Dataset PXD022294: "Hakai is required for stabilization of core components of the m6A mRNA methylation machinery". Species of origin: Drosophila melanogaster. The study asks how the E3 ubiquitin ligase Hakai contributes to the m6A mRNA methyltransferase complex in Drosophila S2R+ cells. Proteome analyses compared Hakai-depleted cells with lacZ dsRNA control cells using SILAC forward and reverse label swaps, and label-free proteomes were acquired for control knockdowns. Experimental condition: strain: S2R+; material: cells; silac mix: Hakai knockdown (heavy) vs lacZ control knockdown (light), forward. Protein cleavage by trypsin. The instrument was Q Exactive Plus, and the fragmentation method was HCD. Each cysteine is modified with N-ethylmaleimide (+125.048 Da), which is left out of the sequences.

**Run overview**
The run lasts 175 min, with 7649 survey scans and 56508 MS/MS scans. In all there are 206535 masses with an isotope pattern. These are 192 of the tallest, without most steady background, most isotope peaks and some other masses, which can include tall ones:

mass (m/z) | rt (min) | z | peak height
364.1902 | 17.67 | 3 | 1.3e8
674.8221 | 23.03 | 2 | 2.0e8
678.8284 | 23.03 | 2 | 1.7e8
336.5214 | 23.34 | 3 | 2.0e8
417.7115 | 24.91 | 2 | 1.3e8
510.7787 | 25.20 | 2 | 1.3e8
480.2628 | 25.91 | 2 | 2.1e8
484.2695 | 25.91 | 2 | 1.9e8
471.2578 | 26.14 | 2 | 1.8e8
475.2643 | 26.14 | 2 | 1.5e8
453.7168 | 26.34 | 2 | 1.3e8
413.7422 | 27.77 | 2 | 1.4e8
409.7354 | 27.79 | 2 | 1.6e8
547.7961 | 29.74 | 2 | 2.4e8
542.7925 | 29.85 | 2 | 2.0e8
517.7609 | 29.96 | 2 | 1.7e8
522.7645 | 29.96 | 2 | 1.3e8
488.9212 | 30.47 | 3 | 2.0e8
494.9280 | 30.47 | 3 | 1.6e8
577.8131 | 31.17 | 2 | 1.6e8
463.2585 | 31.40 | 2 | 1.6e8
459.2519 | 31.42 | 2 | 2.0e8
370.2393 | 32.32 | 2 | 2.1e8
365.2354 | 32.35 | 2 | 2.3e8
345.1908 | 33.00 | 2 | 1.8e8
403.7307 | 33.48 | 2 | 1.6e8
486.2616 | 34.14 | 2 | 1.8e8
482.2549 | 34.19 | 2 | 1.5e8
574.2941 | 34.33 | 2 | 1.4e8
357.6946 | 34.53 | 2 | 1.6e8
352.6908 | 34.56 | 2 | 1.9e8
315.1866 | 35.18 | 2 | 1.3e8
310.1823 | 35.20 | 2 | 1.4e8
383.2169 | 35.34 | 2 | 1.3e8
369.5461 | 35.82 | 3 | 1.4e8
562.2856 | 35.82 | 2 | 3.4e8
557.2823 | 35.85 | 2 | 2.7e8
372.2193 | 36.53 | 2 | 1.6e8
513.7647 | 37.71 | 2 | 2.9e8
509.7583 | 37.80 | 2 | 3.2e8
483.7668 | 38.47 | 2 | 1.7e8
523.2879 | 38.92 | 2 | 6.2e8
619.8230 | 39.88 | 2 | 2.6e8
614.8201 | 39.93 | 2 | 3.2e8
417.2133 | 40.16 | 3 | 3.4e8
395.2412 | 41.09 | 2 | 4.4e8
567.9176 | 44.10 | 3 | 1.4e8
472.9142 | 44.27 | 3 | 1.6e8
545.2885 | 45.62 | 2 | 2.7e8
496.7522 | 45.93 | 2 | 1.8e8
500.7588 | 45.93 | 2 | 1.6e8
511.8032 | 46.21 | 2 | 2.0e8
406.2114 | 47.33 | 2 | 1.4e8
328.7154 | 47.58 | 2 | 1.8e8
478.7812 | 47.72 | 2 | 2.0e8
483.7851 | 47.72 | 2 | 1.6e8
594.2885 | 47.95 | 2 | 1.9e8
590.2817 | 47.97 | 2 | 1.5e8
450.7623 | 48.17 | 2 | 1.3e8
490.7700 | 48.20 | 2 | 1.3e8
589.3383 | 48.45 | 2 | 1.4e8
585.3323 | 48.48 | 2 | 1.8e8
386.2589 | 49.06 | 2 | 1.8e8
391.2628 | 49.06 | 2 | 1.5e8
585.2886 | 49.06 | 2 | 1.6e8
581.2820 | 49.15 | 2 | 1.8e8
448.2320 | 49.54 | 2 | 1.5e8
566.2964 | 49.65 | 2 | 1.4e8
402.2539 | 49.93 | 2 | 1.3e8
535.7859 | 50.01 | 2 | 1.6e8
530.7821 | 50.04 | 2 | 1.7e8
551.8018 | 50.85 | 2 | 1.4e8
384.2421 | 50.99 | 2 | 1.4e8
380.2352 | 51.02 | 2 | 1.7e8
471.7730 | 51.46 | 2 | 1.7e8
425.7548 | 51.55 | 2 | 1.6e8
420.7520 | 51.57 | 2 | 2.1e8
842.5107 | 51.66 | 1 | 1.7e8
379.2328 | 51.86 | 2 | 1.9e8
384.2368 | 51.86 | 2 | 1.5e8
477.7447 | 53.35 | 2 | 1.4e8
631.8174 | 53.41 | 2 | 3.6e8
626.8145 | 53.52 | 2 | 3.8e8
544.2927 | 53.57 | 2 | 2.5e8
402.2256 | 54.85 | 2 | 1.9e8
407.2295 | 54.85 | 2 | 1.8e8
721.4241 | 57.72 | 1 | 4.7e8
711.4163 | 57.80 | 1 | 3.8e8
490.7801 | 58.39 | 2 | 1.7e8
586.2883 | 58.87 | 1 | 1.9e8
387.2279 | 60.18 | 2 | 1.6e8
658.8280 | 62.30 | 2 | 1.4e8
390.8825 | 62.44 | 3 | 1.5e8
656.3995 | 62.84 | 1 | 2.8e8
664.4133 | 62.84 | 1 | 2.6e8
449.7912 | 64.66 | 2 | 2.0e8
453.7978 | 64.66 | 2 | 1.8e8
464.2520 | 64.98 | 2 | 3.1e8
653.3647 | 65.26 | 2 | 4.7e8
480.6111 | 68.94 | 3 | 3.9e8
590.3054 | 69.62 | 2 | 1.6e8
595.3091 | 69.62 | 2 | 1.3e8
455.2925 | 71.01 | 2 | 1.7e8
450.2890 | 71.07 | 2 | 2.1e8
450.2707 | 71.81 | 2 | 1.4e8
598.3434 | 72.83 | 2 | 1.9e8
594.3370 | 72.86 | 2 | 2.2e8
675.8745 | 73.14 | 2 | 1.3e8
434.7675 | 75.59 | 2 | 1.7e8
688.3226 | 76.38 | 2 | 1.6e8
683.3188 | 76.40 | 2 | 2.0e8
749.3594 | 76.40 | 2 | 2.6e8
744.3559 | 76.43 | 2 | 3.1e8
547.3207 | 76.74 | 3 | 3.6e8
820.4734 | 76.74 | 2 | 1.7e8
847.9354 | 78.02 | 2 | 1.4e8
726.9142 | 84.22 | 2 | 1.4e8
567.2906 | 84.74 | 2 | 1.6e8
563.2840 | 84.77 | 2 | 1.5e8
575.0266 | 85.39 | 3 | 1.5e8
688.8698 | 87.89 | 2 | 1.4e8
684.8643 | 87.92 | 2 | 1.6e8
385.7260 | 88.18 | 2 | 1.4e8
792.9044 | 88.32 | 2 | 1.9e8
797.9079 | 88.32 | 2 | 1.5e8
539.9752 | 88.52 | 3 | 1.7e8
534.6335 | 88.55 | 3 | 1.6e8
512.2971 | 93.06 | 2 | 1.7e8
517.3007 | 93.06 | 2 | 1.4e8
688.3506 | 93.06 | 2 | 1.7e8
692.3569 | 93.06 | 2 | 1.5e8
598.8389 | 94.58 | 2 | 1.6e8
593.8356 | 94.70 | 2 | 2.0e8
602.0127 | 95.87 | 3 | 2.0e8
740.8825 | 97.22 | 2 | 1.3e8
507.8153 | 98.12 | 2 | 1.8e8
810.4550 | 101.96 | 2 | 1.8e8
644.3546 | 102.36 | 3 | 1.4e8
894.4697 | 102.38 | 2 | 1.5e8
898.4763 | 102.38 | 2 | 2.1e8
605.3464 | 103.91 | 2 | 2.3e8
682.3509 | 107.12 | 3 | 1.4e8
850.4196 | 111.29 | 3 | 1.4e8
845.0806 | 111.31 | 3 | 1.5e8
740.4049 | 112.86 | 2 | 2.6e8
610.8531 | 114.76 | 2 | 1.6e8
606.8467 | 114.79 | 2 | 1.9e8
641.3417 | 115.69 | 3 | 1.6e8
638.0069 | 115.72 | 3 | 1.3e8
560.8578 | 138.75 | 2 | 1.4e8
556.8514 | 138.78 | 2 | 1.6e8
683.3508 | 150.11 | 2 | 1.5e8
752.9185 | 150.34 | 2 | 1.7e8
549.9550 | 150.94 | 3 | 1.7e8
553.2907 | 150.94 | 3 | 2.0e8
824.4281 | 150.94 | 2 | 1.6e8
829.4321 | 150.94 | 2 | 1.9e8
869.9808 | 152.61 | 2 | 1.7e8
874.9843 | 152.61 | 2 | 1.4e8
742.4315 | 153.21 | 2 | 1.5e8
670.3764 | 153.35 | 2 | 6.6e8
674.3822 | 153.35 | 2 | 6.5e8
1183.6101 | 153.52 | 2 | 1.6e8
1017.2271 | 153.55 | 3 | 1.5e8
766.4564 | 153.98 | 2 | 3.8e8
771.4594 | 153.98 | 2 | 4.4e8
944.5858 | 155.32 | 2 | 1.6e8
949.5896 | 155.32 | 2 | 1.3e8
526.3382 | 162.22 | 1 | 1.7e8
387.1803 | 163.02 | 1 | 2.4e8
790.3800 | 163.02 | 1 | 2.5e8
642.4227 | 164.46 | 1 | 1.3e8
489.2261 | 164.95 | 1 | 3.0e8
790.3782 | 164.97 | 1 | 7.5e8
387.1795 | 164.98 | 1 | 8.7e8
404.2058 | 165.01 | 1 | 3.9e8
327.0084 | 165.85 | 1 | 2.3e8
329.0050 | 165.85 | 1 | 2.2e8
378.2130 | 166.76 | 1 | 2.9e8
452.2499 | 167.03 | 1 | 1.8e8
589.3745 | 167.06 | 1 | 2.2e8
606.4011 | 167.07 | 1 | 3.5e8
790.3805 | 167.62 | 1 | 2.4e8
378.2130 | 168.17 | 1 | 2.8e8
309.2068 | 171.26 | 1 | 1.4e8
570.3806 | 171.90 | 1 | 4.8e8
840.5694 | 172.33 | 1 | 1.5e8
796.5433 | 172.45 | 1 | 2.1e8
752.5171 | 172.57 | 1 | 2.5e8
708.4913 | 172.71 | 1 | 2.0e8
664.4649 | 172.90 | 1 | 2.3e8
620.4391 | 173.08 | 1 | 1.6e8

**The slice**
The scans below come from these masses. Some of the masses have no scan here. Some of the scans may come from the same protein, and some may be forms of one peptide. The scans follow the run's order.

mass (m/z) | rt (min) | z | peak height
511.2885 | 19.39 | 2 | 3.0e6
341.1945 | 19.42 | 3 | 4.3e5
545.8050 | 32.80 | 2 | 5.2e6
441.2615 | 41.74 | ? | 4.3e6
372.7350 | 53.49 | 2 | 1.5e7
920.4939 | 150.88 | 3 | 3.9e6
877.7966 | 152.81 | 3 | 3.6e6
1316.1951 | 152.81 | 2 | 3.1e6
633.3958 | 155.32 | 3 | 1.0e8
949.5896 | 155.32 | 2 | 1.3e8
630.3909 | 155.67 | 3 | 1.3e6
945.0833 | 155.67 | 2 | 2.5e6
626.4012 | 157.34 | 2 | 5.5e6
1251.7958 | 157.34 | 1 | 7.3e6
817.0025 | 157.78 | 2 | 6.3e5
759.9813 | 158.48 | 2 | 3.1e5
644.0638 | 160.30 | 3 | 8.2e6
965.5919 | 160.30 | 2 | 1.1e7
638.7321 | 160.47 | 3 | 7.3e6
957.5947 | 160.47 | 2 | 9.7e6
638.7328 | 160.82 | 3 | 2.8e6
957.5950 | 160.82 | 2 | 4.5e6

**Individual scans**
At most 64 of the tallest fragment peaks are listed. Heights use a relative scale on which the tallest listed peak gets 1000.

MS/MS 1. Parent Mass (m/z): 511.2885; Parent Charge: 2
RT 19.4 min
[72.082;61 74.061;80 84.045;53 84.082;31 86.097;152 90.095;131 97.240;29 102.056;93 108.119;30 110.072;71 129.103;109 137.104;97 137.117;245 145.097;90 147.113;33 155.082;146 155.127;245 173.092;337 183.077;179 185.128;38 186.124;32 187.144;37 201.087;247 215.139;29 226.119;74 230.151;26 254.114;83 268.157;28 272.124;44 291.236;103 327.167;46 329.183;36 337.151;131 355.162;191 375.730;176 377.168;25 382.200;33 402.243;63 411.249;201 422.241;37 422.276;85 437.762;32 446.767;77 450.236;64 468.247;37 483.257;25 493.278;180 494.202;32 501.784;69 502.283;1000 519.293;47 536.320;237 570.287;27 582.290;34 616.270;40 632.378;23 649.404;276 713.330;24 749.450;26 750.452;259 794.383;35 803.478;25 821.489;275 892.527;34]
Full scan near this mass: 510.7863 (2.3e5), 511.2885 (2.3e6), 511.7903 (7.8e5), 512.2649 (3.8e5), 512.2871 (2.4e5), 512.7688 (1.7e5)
Peak annotations: y1 155.127; y2 291.236; y3 422.276; y4 536.320; y5 649.404; y6 750.452; y6^2+ 375.730; y7 821.489; y7^2+ 411.249; y8 892.527; y8^2+ 446.767; b2 201.087; b3 272.124; y1-H2O 137.117; y4-NH3 519.293; y5-NH3 632.378; y7-H2O 803.478; y7-H2O^2+ 402.243; y8-H2O^2+ 437.762; b2-H2O 183.077; b3-H2O 254.114; b4-H2O 355.162; b5-H2O 468.247; b6-H2O 582.290; b7-H2O 713.330; a1 102.056; a2 173.092; precursor-H2O^2+ 502.283; internal TL-CO 187.144; internal TL 215.139; internal MK[+8.0142] 268.157; internal TLN 329.183; internal NMK[+8.0142] 382.200; immonium T 74.061; immonium E-H2O 84.045; immonium L/I 86.097
Top candidate: EAATLNMK[+8.0142]K[+8.0142], probability 0.99

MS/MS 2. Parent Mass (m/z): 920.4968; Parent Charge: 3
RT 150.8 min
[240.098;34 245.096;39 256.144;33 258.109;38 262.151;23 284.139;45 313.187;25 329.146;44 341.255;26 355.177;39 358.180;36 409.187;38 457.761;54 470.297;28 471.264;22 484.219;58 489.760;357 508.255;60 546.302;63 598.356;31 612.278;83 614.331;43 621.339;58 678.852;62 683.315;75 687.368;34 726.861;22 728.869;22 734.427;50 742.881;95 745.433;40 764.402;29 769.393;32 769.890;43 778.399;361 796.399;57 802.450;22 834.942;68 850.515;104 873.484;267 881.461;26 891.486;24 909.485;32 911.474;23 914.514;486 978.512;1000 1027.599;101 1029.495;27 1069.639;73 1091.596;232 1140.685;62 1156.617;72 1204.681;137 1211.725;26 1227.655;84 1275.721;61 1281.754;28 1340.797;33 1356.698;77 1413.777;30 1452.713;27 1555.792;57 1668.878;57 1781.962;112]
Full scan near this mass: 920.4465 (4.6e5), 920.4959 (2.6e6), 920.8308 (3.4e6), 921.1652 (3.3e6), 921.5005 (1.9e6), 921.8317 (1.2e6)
Peak annotations: y2 262.151; y3 409.187; y4 508.255; y5 621.339; y6 734.427; y7 881.461; y8 978.512; y8^2+ 489.760; y9 1091.596; y9^2+ 546.302; y10 1204.681; y11 1275.721; b3 341.255; b4 470.297; b5 598.356; b7 802.450; b8 873.484; b10 1156.617; b11 1227.655; b11^2+ 614.331; b12 1356.698; b12^2+ 678.852; b13^2+ 742.881; b14 1555.792; b14^2+ 778.399; b15 1668.878; b15^2+ 834.942; b16 1781.962; b16^2+ 891.486; y8-CH4SO 914.514; y8-CH4SO^2+ 457.761; y9-CH4SO 1027.599; y10-CH4SO 1140.685; y11-CH4SO 1211.725; b14-H2O^2+ 769.393; b14-NH3^2+ 769.890; internal EQ-H2O 240.098; internal PM[+15.9949] 245.096; internal PW-CO 256.144; internal EQ 258.109; internal PW 284.139; internal QAI 313.187; internal AEQ 329.146; internal APW 355.177; internal IPM[+15.9949] 358.180; internal IIPM[+15.9949] 471.264; internal PWAE 484.219; internal PWAEQ 612.278; internal PWAEQA 683.315
Top candidate: KLVEQFGAPWAEQAIIPM[+15.9949]ILVM[+15.9949]SR, probability 0.99

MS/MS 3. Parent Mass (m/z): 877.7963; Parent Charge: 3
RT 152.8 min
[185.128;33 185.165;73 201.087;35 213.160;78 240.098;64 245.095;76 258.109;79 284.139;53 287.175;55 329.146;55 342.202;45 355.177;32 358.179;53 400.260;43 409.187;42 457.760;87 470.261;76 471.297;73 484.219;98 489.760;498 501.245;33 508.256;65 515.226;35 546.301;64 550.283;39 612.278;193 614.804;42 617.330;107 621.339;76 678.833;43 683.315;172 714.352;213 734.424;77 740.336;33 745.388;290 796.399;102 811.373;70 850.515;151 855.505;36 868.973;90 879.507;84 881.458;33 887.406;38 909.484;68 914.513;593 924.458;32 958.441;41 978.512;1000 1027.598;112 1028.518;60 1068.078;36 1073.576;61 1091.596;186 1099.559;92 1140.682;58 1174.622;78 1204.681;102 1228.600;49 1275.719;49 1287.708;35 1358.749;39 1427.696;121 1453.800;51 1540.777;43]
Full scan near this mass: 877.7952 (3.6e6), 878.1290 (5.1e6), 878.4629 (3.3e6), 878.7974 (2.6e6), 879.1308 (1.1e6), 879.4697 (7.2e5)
Compared with scan 2, this peptide measures about 128.10 Da lighter. The peaks in common include scan 2's y6, y7, y8, y8^2+, y9, y9^2+, y10 and y11. Shifted by that mass: scan 2's b3 to 213.160 (b2 here), b4 to 342.202 (b3 here), b5 to 470.261 (b4 here), b8 to 745.388 (b7 here), b10 to 1028.518 (b9 here).
Peak annotations: y3 409.187; y4 508.256; y5 621.339; y6 734.424; y7 881.458; y8 978.512; y8^2+ 489.760; y9 1091.596; y9^2+ 546.301; y10 1204.681; y11 1275.719; b2 213.160; b3 342.202; b4 470.261; b5 617.330; b7 745.388; b9 1028.518; b10 1099.559; b11 1228.600; b13 1427.696; b14 1540.777; y8-CH4SO 914.513; y8-CH4SO^2+ 457.760; y9-CH4SO 1027.598; y9-H2O 1073.576; y10-CH4SO 1140.682; a2 185.165; internal AI 185.128; internal AE 201.087; internal EQ-H2O 240.098; internal PM[+15.9949] 245.095; internal EQ 258.109; internal PW 284.139; internal AEQ 329.146; internal APW 355.177; internal IPM[+15.9949] 358.179; internal PWAE 484.219; internal WAEQ 515.226; internal PWAEQ 612.278; internal PWAEQA 683.315
Top candidate: LVEQFGAPWAEQAIIPM[+15.9949]ILVM[+15.9949]SR, probability 0.99

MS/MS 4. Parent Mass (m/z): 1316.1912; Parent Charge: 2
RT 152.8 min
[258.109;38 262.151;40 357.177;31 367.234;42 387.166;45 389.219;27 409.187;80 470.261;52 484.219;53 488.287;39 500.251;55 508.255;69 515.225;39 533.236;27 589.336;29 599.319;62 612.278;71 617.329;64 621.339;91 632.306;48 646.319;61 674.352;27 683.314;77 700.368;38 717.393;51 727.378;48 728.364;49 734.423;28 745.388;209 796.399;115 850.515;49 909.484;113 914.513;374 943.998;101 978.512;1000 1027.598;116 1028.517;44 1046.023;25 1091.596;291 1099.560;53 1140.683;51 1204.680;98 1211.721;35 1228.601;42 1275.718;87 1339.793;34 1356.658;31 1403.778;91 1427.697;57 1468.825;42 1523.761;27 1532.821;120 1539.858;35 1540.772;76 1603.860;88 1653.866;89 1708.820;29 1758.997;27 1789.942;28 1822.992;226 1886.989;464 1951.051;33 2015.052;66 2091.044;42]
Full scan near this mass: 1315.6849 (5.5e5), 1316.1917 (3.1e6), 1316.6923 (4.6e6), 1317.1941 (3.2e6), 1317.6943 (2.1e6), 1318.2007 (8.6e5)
Same neutral mass as scan 3, in a different charge state and at about the same time. Recurring here: scan 3's y3, y4, y5, y6, y8, y9, y10 and y11.
Peak annotations: y2 262.151; y3 409.187; y4 508.255; y5 621.339; y6 734.423; y8 978.512; y9 1091.596; y10 1204.680; y11 1275.718; y12 1403.778; y13 1532.821; y14 1603.860; y15 1789.942; y16 1886.989; y16^2+ 943.998; y18 2015.052; b4 470.261; b5 617.329; b6 674.352; b7 745.388; b9 1028.517; b10 1099.560; b11 1228.601; b12 1356.658; b13 1427.697; b14 1540.772; b15 1653.866; y6-NH3 717.393; y8-CH4SO 914.513; y9-CH4SO 1027.598; y10-CH4SO 1140.683; y11-CH4SO 1211.721; y13-CH4SO 1468.825; y14-CH4SO 1539.858; y16-CH4SO 1822.992; y18-CH4SO 1951.051; b5-H2O 599.319; b7-H2O 727.378; b7-NH3 728.364; b14-NH3 1523.761; a5 589.336; internal EQ 258.109; internal VEQ 357.177; internal WAE 387.166; internal PWAE 484.219; internal WAEQ 515.225; internal PWAEQ 612.278; internal PWAEQA 683.314
Top candidate: LVEQFGAPWAEQAIIPM[+15.9949]ILVM[+15.9949]SR, probability 0.99

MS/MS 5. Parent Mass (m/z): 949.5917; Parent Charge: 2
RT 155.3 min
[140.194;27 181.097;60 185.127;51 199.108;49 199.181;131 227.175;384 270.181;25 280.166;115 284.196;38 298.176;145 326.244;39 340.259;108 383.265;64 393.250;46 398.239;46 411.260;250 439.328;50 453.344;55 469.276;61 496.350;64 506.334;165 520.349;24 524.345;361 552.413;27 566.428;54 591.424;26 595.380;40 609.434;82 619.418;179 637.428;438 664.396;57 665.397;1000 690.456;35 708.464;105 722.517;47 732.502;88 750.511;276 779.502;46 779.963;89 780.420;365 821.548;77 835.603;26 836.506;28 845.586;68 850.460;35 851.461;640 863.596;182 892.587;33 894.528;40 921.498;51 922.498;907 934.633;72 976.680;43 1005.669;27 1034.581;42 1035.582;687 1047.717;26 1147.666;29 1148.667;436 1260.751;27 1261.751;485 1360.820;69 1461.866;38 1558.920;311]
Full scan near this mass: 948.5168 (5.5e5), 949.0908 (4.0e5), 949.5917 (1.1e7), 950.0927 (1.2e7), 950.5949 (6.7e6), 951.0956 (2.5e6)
Peak annotations: y1 185.127; y2 284.196; y3 398.239; y4 469.276; y6 665.397; y7 780.420; y8 851.461; y9 922.498; y10 1035.582; y11 1148.667; y12 1261.751; y13 1360.820; y14 1461.866; y15 1558.920; y15^2+ 779.963; y16^2+ 836.506; b2 227.175; b3 340.259; b6 637.428; b7 750.511; b8 863.596; b9 976.680; b10 1047.717; b5-H2O 520.349; b6-H2O 619.418; b7-H2O 732.502; b8-H2O 845.586; a2 199.181; a6 609.434; a7 722.517; a8 835.603; internal PT-H2O 181.097; internal PT 199.108; internal PTV-H2O 280.166; internal PTV 298.176; internal VLL 326.244; internal LPTV 411.260; internal VLLL 439.328; internal PTVLL 524.345
Top candidate: LLLPTVLLLAADPVANVR[+10.0083], probability 0.99

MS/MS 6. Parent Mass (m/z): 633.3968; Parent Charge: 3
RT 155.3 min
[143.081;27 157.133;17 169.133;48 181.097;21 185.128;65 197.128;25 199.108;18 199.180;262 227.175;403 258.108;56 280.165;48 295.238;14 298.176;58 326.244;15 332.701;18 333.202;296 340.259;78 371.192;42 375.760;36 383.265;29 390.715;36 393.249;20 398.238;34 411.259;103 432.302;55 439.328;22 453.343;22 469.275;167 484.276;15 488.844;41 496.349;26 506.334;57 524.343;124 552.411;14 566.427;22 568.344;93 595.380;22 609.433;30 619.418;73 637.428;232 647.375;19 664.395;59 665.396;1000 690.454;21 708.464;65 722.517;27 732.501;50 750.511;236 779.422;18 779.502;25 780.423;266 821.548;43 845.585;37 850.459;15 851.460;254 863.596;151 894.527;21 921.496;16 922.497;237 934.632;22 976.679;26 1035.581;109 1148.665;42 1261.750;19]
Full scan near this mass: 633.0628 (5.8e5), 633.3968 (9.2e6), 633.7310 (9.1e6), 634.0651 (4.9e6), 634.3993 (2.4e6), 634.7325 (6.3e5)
Same neutral mass as scan 5, at another charge and at about the same time. Recurring here: that scan's y4, y6, y7, y8, y9, y10, y11 and y12.
Peak annotations: y1 185.128; y3 398.238; y4 469.275; y5 568.344; y6 665.396; y6^2+ 333.202; y7 780.423; y7^2+ 390.715; y8 851.460; y9 922.497; y10 1035.581; y11 1148.665; y12 1261.750; b2 227.175; b3 340.259; b6 637.428; b7 750.511; b8 863.596; b9 976.679; b6-H2O 619.418; b7-H2O 732.501; b8-H2O 845.585; a2 199.180; a6 609.433; a7 722.517; internal AA 143.081; internal PV-CO 169.133; internal PT-H2O 181.097; internal PV 197.128; internal PT 199.108; internal AAD 258.108; internal PTV-H2O 280.165; internal PTV 298.176; internal VLL 326.244; internal LAAD 371.192; internal LPTV 411.259; internal VLLL 439.328; internal PTVLL 524.343
Top candidate: LLLPTVLLLAADPVANVR[+10.0083], probability 0.99

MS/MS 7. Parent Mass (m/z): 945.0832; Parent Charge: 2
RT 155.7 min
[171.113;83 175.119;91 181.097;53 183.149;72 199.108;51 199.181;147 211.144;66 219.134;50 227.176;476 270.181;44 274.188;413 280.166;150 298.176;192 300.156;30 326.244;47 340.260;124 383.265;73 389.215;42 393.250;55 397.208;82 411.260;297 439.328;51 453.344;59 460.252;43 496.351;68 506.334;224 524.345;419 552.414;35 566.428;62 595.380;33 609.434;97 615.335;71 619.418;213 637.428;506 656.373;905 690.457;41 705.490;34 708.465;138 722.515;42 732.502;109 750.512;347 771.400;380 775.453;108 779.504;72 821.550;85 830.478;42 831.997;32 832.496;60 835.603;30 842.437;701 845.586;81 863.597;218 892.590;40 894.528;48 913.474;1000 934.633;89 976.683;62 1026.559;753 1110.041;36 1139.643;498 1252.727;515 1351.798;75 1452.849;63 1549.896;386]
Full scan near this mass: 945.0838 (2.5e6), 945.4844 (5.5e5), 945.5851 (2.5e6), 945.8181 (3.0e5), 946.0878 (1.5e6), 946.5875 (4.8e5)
Compared with scan 6, the neutral mass is about 9.02 Da lighter. The peaks in common include scan 6's b2, b3, b6, b7, b8 and b9. Moved by the same mass: scan 6's y3 to 389.215, y4 to 460.252, y6 to 656.373, y7 to 771.400, y8 to 842.437.
Peak annotations: y1 175.119; y2 274.188; y3 389.215; y4 460.252; y6 656.373; y7 771.400; y8 842.437; y9 913.474; y10 1026.559; y11 1139.643; y12 1252.727; y13 1351.798; y14 1452.849; y15 1549.896; y15^2+ 775.453; y16^2+ 831.997; b2 227.176; b3 340.260; b6 637.428; b7 750.512; b8 863.597; b9 976.683; b6-H2O 619.418; b7-H2O 732.502; b8-H2O 845.586; a2 199.181; a6 609.434; a7 722.515; a8 835.603; internal VA 171.113; internal PT-H2O 181.097; internal LP-CO 183.149; internal PT 199.108; internal LP 211.144; internal PTV-H2O 280.166; internal PTV 298.176; internal VLL 326.244; internal LPTV 411.260; internal VLLL 439.328; internal PTVLL 524.345; y16^2+ 13C 832.496
Top candidate: LLLPTVLLLAADPVAN[+0.9840]VR, probability 0.99

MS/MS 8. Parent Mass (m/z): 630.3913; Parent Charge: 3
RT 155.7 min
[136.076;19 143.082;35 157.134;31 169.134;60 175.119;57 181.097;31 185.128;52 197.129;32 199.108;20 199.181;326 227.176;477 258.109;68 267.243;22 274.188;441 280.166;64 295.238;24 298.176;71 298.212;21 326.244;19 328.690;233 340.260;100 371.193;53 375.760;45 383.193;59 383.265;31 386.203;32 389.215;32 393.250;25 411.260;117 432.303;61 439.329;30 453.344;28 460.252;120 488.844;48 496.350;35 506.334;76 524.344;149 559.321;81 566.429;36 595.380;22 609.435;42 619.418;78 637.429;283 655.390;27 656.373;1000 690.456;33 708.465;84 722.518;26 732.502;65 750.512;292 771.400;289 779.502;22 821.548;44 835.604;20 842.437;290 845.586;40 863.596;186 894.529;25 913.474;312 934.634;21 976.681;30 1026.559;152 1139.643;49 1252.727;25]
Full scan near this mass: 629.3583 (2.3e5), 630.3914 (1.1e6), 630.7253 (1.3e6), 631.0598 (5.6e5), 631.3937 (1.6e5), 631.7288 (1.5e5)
Same neutral mass as scan 7, at another charge and at about the same time. The peaks in common include scan 7's y4, y6, y7, y8, y9, y10, y11 and y12.
Peak annotations: y1 175.119; y2 274.188; y3 389.215; y4 460.252; y5 559.321; y5^2+ 280.166; y6 656.373; y6^2+ 328.690; y7 771.400; y7^2+ 386.203; y8 842.437; y9 913.474; y10 1026.559; y11 1139.643; y12 1252.727; b2 227.176; b3 340.260; b6 637.429; b7 750.512; b8 863.596; b9 976.681; b6-H2O 619.418; b7-H2O 732.502; b8-H2O 845.586; a2 199.181; a6 609.435; a7 722.518; a8 835.604; internal AA 143.082; internal LA-CO 157.134; internal PV-CO 169.134; internal PT-H2O 181.097; internal LA 185.128; internal PV 197.129; internal PT 199.108; internal AAD 258.109; internal PTV 298.176; internal LLA 298.212; internal VLL 326.244; internal LAAD 371.193; internal ADPV 383.193; internal LPTV 411.260; internal VLLL 439.329; internal PTVLL 524.344
Top candidate: LLLPTVLLLAADPVAN[+0.9840]VR, probability 0.99

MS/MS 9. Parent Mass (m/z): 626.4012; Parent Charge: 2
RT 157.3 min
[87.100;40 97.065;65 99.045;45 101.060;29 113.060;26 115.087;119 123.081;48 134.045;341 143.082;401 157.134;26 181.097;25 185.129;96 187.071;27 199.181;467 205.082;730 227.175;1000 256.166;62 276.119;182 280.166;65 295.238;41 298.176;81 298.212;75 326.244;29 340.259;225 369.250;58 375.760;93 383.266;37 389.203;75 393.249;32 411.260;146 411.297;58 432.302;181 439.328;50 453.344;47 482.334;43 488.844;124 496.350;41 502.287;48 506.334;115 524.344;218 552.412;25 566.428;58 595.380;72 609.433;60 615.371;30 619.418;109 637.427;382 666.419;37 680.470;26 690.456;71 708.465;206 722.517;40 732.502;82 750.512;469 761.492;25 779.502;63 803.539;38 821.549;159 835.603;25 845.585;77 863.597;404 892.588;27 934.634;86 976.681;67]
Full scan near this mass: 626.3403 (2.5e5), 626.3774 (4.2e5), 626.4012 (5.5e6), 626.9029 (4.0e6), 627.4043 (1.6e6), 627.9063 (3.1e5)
Relative to scan 7, this peptide measures about 637.36 Da lighter. Recurring here: scan 7's b2, b3, b6, b7, b8 and b9. Moved by the same mass: that scan's y10 to 389.203 (y4 here), y11 to 502.287 (y5 here), y12 to 615.371 (y6 here).
Peak annotations: y1 134.045; y2 205.082; y3 276.119; y4 389.203; y5 502.287; y6 615.371; b2 227.175; b3 340.259; b6 637.427; b7 750.512; b8 863.597; b9 976.681; y2-H2O 187.071; b6-H2O 619.418; b7-H2O 732.502; b8-H2O 845.585; a2 199.181; a6 609.433; a7 722.517; a8 835.603; internal AA-CO 115.087; internal AA 143.082; internal LA-CO 157.134; internal LA 185.129; internal LAA 256.166; internal PTV-H2O 280.166; internal PTV 298.176; internal LLA 298.212; internal VLL 326.244; internal LLAA 369.250; internal LPTV 411.260; internal LLLA 411.297; internal VLLL 439.328; internal PTVLL 524.344
Top candidate: LLLPTVLLLAAD, probability 0.99

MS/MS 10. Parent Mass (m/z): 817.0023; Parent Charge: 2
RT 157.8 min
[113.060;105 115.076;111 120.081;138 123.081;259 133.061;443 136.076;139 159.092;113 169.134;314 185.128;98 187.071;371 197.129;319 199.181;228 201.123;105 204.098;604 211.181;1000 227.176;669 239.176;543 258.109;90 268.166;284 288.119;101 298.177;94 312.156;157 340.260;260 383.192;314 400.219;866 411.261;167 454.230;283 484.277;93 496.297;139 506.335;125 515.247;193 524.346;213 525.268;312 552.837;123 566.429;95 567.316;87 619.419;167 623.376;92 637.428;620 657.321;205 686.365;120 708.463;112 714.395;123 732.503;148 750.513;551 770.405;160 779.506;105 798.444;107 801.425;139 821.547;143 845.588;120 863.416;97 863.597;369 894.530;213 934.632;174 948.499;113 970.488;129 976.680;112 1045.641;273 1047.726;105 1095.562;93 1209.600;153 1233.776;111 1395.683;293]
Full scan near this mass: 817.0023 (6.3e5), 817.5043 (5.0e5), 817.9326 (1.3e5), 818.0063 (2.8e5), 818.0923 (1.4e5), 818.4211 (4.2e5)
Against scan 9, this peptide measures about 381.20 Da heavier. Recurring here: scan 9's b2, b3, b6, b7, b8 and b9. Moved by the same mass: that scan's y1 to 515.247 (y5 here), y3 to 657.321 (y7 here), y4 to 770.405 (y8 here).
Peak annotations: y1 133.061; y2 204.098; y4 400.219; y5 515.247; y7 657.321; y8 770.405; b2 227.176; b3 340.260; b6 637.428; b7 750.513; b8 863.597; b9 976.680; b10 1047.726; b12 1233.776; y2-NH3 187.071; y4-NH3 383.192; b6-H2O 619.419; b7-H2O 732.503; b8-H2O 845.588; a2 199.181; internal PV-CO 169.134; internal LA 185.128; internal PV 197.129; internal TV 201.123; internal AAD 258.109; internal PVA 268.166; internal PTV 298.177; internal DPV 312.156; internal LPTV 411.261; internal PTVLL 524.346
Top candidate: LLLPTVLLLAADPVAN, probability 0.99

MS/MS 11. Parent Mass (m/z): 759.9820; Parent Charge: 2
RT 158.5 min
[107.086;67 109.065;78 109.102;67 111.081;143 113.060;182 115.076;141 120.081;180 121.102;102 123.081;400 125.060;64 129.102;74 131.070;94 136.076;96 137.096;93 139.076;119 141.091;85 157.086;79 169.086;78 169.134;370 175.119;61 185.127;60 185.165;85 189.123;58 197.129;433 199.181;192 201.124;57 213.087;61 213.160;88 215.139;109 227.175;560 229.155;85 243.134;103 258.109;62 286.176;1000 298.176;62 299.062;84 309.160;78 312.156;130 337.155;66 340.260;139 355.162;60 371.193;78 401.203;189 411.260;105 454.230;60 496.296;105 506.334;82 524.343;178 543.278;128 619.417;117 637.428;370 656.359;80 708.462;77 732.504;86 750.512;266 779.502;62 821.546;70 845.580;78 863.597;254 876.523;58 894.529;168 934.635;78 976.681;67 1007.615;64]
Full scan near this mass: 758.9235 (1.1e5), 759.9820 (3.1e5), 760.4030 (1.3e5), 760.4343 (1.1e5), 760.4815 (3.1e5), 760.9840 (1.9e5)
Against scan 10, the neutral mass is about 114.04 Da lighter. Recurring here: scan 10's b2, b3, b6, b7, b8 and b9. Shifted by that mass: that scan's y4 to 286.176 (y3 here), y5 to 401.203 (y4 here), y7 to 543.278 (y6 here), y8 to 656.359 (y7 here).
Peak annotations: y2 189.123; y3 286.176; y4 401.203; y6 543.278; y7 656.359; b2 227.175; b3 340.260; b6 637.428; b7 750.512; b8 863.597; b9 976.681; y5-H2O 454.230; b6-H2O 619.417; b7-H2O 732.504; b8-H2O 845.580; a2 199.181; internal PV-CO 169.134; internal LA 185.127; internal VL-CO 185.165; internal PV 197.129; internal TV 201.124; internal DP 213.087; internal VL 213.160; internal AAD 258.109; internal PTV 298.176; internal DPV 312.156; internal AADP 355.162; internal LAAD 371.193; internal LPTV 411.260; internal PTVLL 524.343
Top candidate: LLLPTVLLLAADPVA, probability 0.99

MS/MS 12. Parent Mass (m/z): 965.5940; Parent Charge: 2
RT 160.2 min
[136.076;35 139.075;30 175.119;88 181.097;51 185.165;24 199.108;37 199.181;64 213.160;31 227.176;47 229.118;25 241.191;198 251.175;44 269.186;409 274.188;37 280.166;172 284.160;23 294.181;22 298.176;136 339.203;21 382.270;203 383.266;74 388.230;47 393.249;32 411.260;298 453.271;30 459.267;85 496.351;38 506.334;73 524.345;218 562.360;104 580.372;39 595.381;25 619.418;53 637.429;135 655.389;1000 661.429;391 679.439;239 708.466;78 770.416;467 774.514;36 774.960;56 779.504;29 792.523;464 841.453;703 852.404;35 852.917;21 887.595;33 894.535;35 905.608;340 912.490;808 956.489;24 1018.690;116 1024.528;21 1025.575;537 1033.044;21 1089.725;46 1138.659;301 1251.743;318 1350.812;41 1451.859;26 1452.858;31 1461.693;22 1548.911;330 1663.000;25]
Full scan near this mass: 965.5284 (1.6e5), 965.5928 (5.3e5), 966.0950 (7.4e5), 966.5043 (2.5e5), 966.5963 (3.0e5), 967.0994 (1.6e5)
Peak annotations: y1 175.119; y2 274.188; y3 388.230; y4 459.267; y6 655.389; y7 770.416; y8 841.453; y9 912.490; y10 1025.575; y11 1138.659; y12 1251.743; y13 1350.812; y14 1451.859; y15 1548.911; y15^2+ 774.960; b2 269.186; b3 382.270; b5 580.372; b6 679.439; b7 792.523; b8 905.608; b9 1018.690; b10 1089.725; b2-H2O 251.175; b5-H2O 562.360; b6-H2O 661.429; b7-H2O 774.514; b8-H2O 887.595; a2 241.191; internal PT-H2O 181.097; internal VL-CO 185.165; internal PT 199.108; internal LL-CO 199.181; internal VL 213.160; internal LL 227.176; internal PTV-H2O 280.166; internal PTV 298.176; internal LPTV 411.260; internal PTVLL 524.345; internal PTVLLL 637.429; y14 13C 1452.858
Top candidate: [+42.0106]-LLLPTVLLLAADPVANVR, probability 0.80

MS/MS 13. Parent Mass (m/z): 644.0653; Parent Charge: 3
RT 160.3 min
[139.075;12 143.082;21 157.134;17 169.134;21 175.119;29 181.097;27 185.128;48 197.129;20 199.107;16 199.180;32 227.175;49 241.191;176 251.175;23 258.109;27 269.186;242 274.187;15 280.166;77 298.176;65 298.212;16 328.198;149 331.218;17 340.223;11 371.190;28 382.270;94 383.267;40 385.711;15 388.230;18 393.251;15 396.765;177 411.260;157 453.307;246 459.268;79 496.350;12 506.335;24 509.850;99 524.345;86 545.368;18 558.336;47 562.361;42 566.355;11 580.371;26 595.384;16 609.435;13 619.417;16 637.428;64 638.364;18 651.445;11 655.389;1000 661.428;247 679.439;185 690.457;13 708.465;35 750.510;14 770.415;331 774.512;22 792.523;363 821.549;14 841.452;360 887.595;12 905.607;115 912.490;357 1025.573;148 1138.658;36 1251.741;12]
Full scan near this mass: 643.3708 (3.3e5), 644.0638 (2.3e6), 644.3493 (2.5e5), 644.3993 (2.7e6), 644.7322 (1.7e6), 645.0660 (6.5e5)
Peak annotations: y1 175.119; y2 274.187; y3 388.230; y4 459.268; y5 558.336; y6 655.389; y6^2+ 328.198; y7 770.415; y7^2+ 385.711; y8 841.452; y9 912.490; y10 1025.573; y11 1138.658; y12 1251.741; b2 269.186; b3 382.270; b5 580.371; b6 679.439; b7 792.523; b8 905.607; y6-NH3 638.364; b2-H2O 251.175; b5-H2O 562.361; b6-H2O 661.428; b7-H2O 774.512; b8-H2O 887.595; a2 241.191; a6 651.445; internal AA 143.082; internal LA-CO 157.134; internal PV-CO 169.134; internal PT-H2O 181.097; internal LA 185.128; internal PV 197.129; internal PT 199.107; internal LL-CO 199.180; internal LL 227.175; internal AAD 258.109; internal PTV-H2O 280.166; internal PTV 298.176; internal LLA 298.212; internal LAAD 371.190; internal LPTV 411.260; internal PTVLL 524.345; internal PTVLLL 637.428
Top candidate: [+42.0106]-LLLPTVLLLAADPVANVR, probability 0.55

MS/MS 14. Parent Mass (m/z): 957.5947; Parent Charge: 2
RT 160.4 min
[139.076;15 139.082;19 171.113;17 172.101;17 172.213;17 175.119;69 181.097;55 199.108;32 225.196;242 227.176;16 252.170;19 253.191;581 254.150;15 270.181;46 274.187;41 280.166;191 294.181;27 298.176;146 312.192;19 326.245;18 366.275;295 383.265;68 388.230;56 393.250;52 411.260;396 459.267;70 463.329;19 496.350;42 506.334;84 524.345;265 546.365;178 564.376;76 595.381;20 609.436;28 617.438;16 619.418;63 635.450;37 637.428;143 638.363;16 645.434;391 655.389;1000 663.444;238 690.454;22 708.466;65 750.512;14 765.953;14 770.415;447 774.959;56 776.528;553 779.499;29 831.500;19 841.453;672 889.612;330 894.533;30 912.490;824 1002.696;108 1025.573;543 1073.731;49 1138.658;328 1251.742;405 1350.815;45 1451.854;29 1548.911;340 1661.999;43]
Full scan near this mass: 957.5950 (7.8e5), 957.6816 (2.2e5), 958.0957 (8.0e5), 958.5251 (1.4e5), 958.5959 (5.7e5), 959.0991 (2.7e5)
Peak annotations: y1 175.119; y2 274.187; y3 388.230; y4 459.267; y6 655.389; y7 770.415; y8 841.453; y9 912.490; y10 1025.573; y11 1138.658; y12 1251.742; y13 1350.815; y14 1451.854; y15 1548.911; y15^2+ 774.959; y16 1661.999; y16^2+ 831.500; b2 253.191; b3 366.275; b4 463.329; b5 564.376; b6 663.444; b7 776.528; b8 889.612; b9 1002.696; b10 1073.731; y6-NH3 638.363; y15-H2O^2+ 765.953; b5-H2O 546.365; b6-H2O 645.434; a2 225.196; a6 635.450; internal VA 171.113; internal PT-H2O 181.097; internal PT 199.108; internal LL 227.176; internal PTV-H2O 280.166; internal LPT-H2O 294.181; internal PTV 298.176; internal LPT 312.192; internal VLL 326.245; internal LPTV 411.260; internal PTVLL 524.345; internal PTVLLL 637.428
Top candidate: [+26.0157]-LLLPTVLLLAADPVANVR, probability 0.85

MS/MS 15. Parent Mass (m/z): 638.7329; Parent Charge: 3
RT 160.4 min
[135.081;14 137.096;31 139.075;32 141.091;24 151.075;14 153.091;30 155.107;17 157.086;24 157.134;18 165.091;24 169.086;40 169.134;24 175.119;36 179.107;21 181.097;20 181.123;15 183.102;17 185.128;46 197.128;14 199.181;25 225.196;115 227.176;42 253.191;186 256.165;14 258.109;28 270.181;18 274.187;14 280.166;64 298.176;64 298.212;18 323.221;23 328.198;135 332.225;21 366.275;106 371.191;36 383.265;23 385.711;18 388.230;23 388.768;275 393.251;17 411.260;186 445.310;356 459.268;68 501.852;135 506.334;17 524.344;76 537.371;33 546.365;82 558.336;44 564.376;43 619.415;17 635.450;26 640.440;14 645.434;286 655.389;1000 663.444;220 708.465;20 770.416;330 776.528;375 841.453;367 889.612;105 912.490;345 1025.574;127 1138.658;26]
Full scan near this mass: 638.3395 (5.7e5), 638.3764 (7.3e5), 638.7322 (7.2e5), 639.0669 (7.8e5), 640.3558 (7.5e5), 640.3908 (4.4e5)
Same neutral mass as scan 14, in a different charge state and at about the same time. Recurring here: that scan's y3, y4, y6, y7, y8, y9, y10 and y11.
Peak annotations: y1 175.119; y2 274.187; y3 388.230; y4 459.268; y5 558.336; y6 655.389; y6^2+ 328.198; y7 770.416; y7^2+ 385.711; y8 841.453; y9 912.490; y10 1025.574; y11 1138.658; b2 253.191; b3 366.275; b5 564.376; b6 663.444; b7 776.528; b8 889.612; b5-H2O 546.365; b6-H2O 645.434; a2 225.196; a6 635.450; internal LA-CO 157.134; internal PV-CO 169.134; internal LA 185.128; internal PV 197.128; internal LL-CO 199.181; internal LL 227.176; internal LAA 256.165; internal AAD 258.109; internal PTV-H2O 280.166; internal PTV 298.176; internal LLA 298.212; internal LAAD 371.191; internal LPTV 411.260; internal PTVLL 524.344
Top candidate: [+26.0157]-LLLPTVLLLAADPVANVR, probability 0.80

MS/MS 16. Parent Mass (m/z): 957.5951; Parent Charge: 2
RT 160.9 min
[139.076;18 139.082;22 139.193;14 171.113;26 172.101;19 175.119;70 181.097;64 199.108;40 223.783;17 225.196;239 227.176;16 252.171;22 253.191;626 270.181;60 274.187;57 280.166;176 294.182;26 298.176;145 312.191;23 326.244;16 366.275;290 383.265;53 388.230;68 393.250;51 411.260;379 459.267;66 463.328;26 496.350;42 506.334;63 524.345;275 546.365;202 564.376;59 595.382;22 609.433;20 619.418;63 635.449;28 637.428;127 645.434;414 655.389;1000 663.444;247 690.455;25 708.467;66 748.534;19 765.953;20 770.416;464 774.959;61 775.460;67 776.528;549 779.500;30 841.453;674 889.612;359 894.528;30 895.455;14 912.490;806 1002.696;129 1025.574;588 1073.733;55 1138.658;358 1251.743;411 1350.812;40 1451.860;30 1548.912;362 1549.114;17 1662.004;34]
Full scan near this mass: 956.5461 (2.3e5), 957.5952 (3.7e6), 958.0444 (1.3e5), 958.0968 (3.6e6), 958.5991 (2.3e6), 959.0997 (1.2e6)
The same precursor as scan 14 and at about the same time. The peaks in common include scan 14's y10, y11, y12, y13, y14, y15, y15^2+ and y16.
Peak annotations: y1 175.119; y2 274.187; y3 388.230; y4 459.267; y6 655.389; y7 770.416; y8 841.453; y9 912.490; y10 1025.574; y11 1138.658; y12 1251.743; y13 1350.812; y14 1451.860; y15 1548.912; y15^2+ 774.959; y16 1662.004; b2 253.191; b3 366.275; b4 463.328; b5 564.376; b6 663.444; b7 776.528; b8 889.612; b9 1002.696; b10 1073.733; y9-NH3 895.455; y15-H2O^2+ 765.953; b5-H2O 546.365; b6-H2O 645.434; a2 225.196; a6 635.449; a7 748.534; internal VA 171.113; internal PT-H2O 181.097; internal PT 199.108; internal LL 227.176; internal PTV-H2O 280.166; internal LPT-H2O 294.182; internal PTV 298.176; internal LPT 312.191; internal VLL 326.244; internal LPTV 411.260; internal PTVLL 524.345; internal PTVLLL 637.428; y15^2+ 13C 775.460
Top candidate: [+26.0157]-LLLPTVLLLAADPVANVR, probability 0.85

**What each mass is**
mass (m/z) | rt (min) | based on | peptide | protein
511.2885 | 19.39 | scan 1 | EAATLNMK[+8.0142]K[+8.0142] | Pp2A-29B
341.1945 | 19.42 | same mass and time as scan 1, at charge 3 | EAATLNMK[+8.0142]K[+8.0142] | Pp2A-29B
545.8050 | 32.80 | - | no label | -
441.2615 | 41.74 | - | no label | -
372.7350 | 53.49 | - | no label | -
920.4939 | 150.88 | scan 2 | KLVEQFGAPWAEQAIIPM[+15.9949]ILVM[+15.9949]SR | Pp2A-29B
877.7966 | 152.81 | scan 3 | LVEQFGAPWAEQAIIPM[+15.9949]ILVM[+15.9949]SR | Pp2A-29B
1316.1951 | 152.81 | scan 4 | LVEQFGAPWAEQAIIPM[+15.9949]ILVM[+15.9949]SR | Pp2A-29B
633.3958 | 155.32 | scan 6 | LLLPTVLLLAADPVANVR[+10.0083] | Pp2A-29B
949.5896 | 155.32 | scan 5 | LLLPTVLLLAADPVANVR[+10.0083] | Pp2A-29B
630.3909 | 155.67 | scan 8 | LLLPTVLLLAADPVAN[+0.9840]VR | Pp2A-29B
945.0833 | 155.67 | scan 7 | LLLPTVLLLAADPVAN[+0.9840]VR | Pp2A-29B
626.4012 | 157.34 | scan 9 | LLLPTVLLLAAD | Pp2A-29B
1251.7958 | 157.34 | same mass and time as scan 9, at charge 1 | LLLPTVLLLAAD | Pp2A-29B
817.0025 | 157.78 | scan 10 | LLLPTVLLLAADPVAN | Pp2A-29B
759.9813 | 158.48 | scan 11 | LLLPTVLLLAADPVA | Pp2A-29B
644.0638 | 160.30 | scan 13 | [+42.0106]-LLLPTVLLLAADPVANVR (uncertain) | Pp2A-29B, if the peptide is right
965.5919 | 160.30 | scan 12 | [+42.0106]-LLLPTVLLLAADPVANVR (uncertain) | Pp2A-29B, if the peptide is right
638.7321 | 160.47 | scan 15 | [+26.0157]-LLLPTVLLLAADPVANVR (uncertain) | Pp2A-29B, if the peptide is right
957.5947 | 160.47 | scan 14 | [+26.0157]-LLLPTVLLLAADPVANVR | Pp2A-29B
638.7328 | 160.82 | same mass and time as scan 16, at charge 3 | [+26.0157]-LLLPTVLLLAADPVANVR | Pp2A-29B
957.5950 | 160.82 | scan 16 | [+26.0157]-LLLPTVLLLAADPVANVR | Pp2A-29B

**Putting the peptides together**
- Scans 1, 2, 3, 4, 5, 6, 7, 8, 9, 10, 11, 14 and 16: 7 peptides of Serine/threonine-protein phosphatase PP2A 65 kDa regulatory subunit (Pp2A-29B, P36179). These scans cover residues 462-493 and 522-539 of its 591 residues. Scans 12, 13 and 15 may belong here too.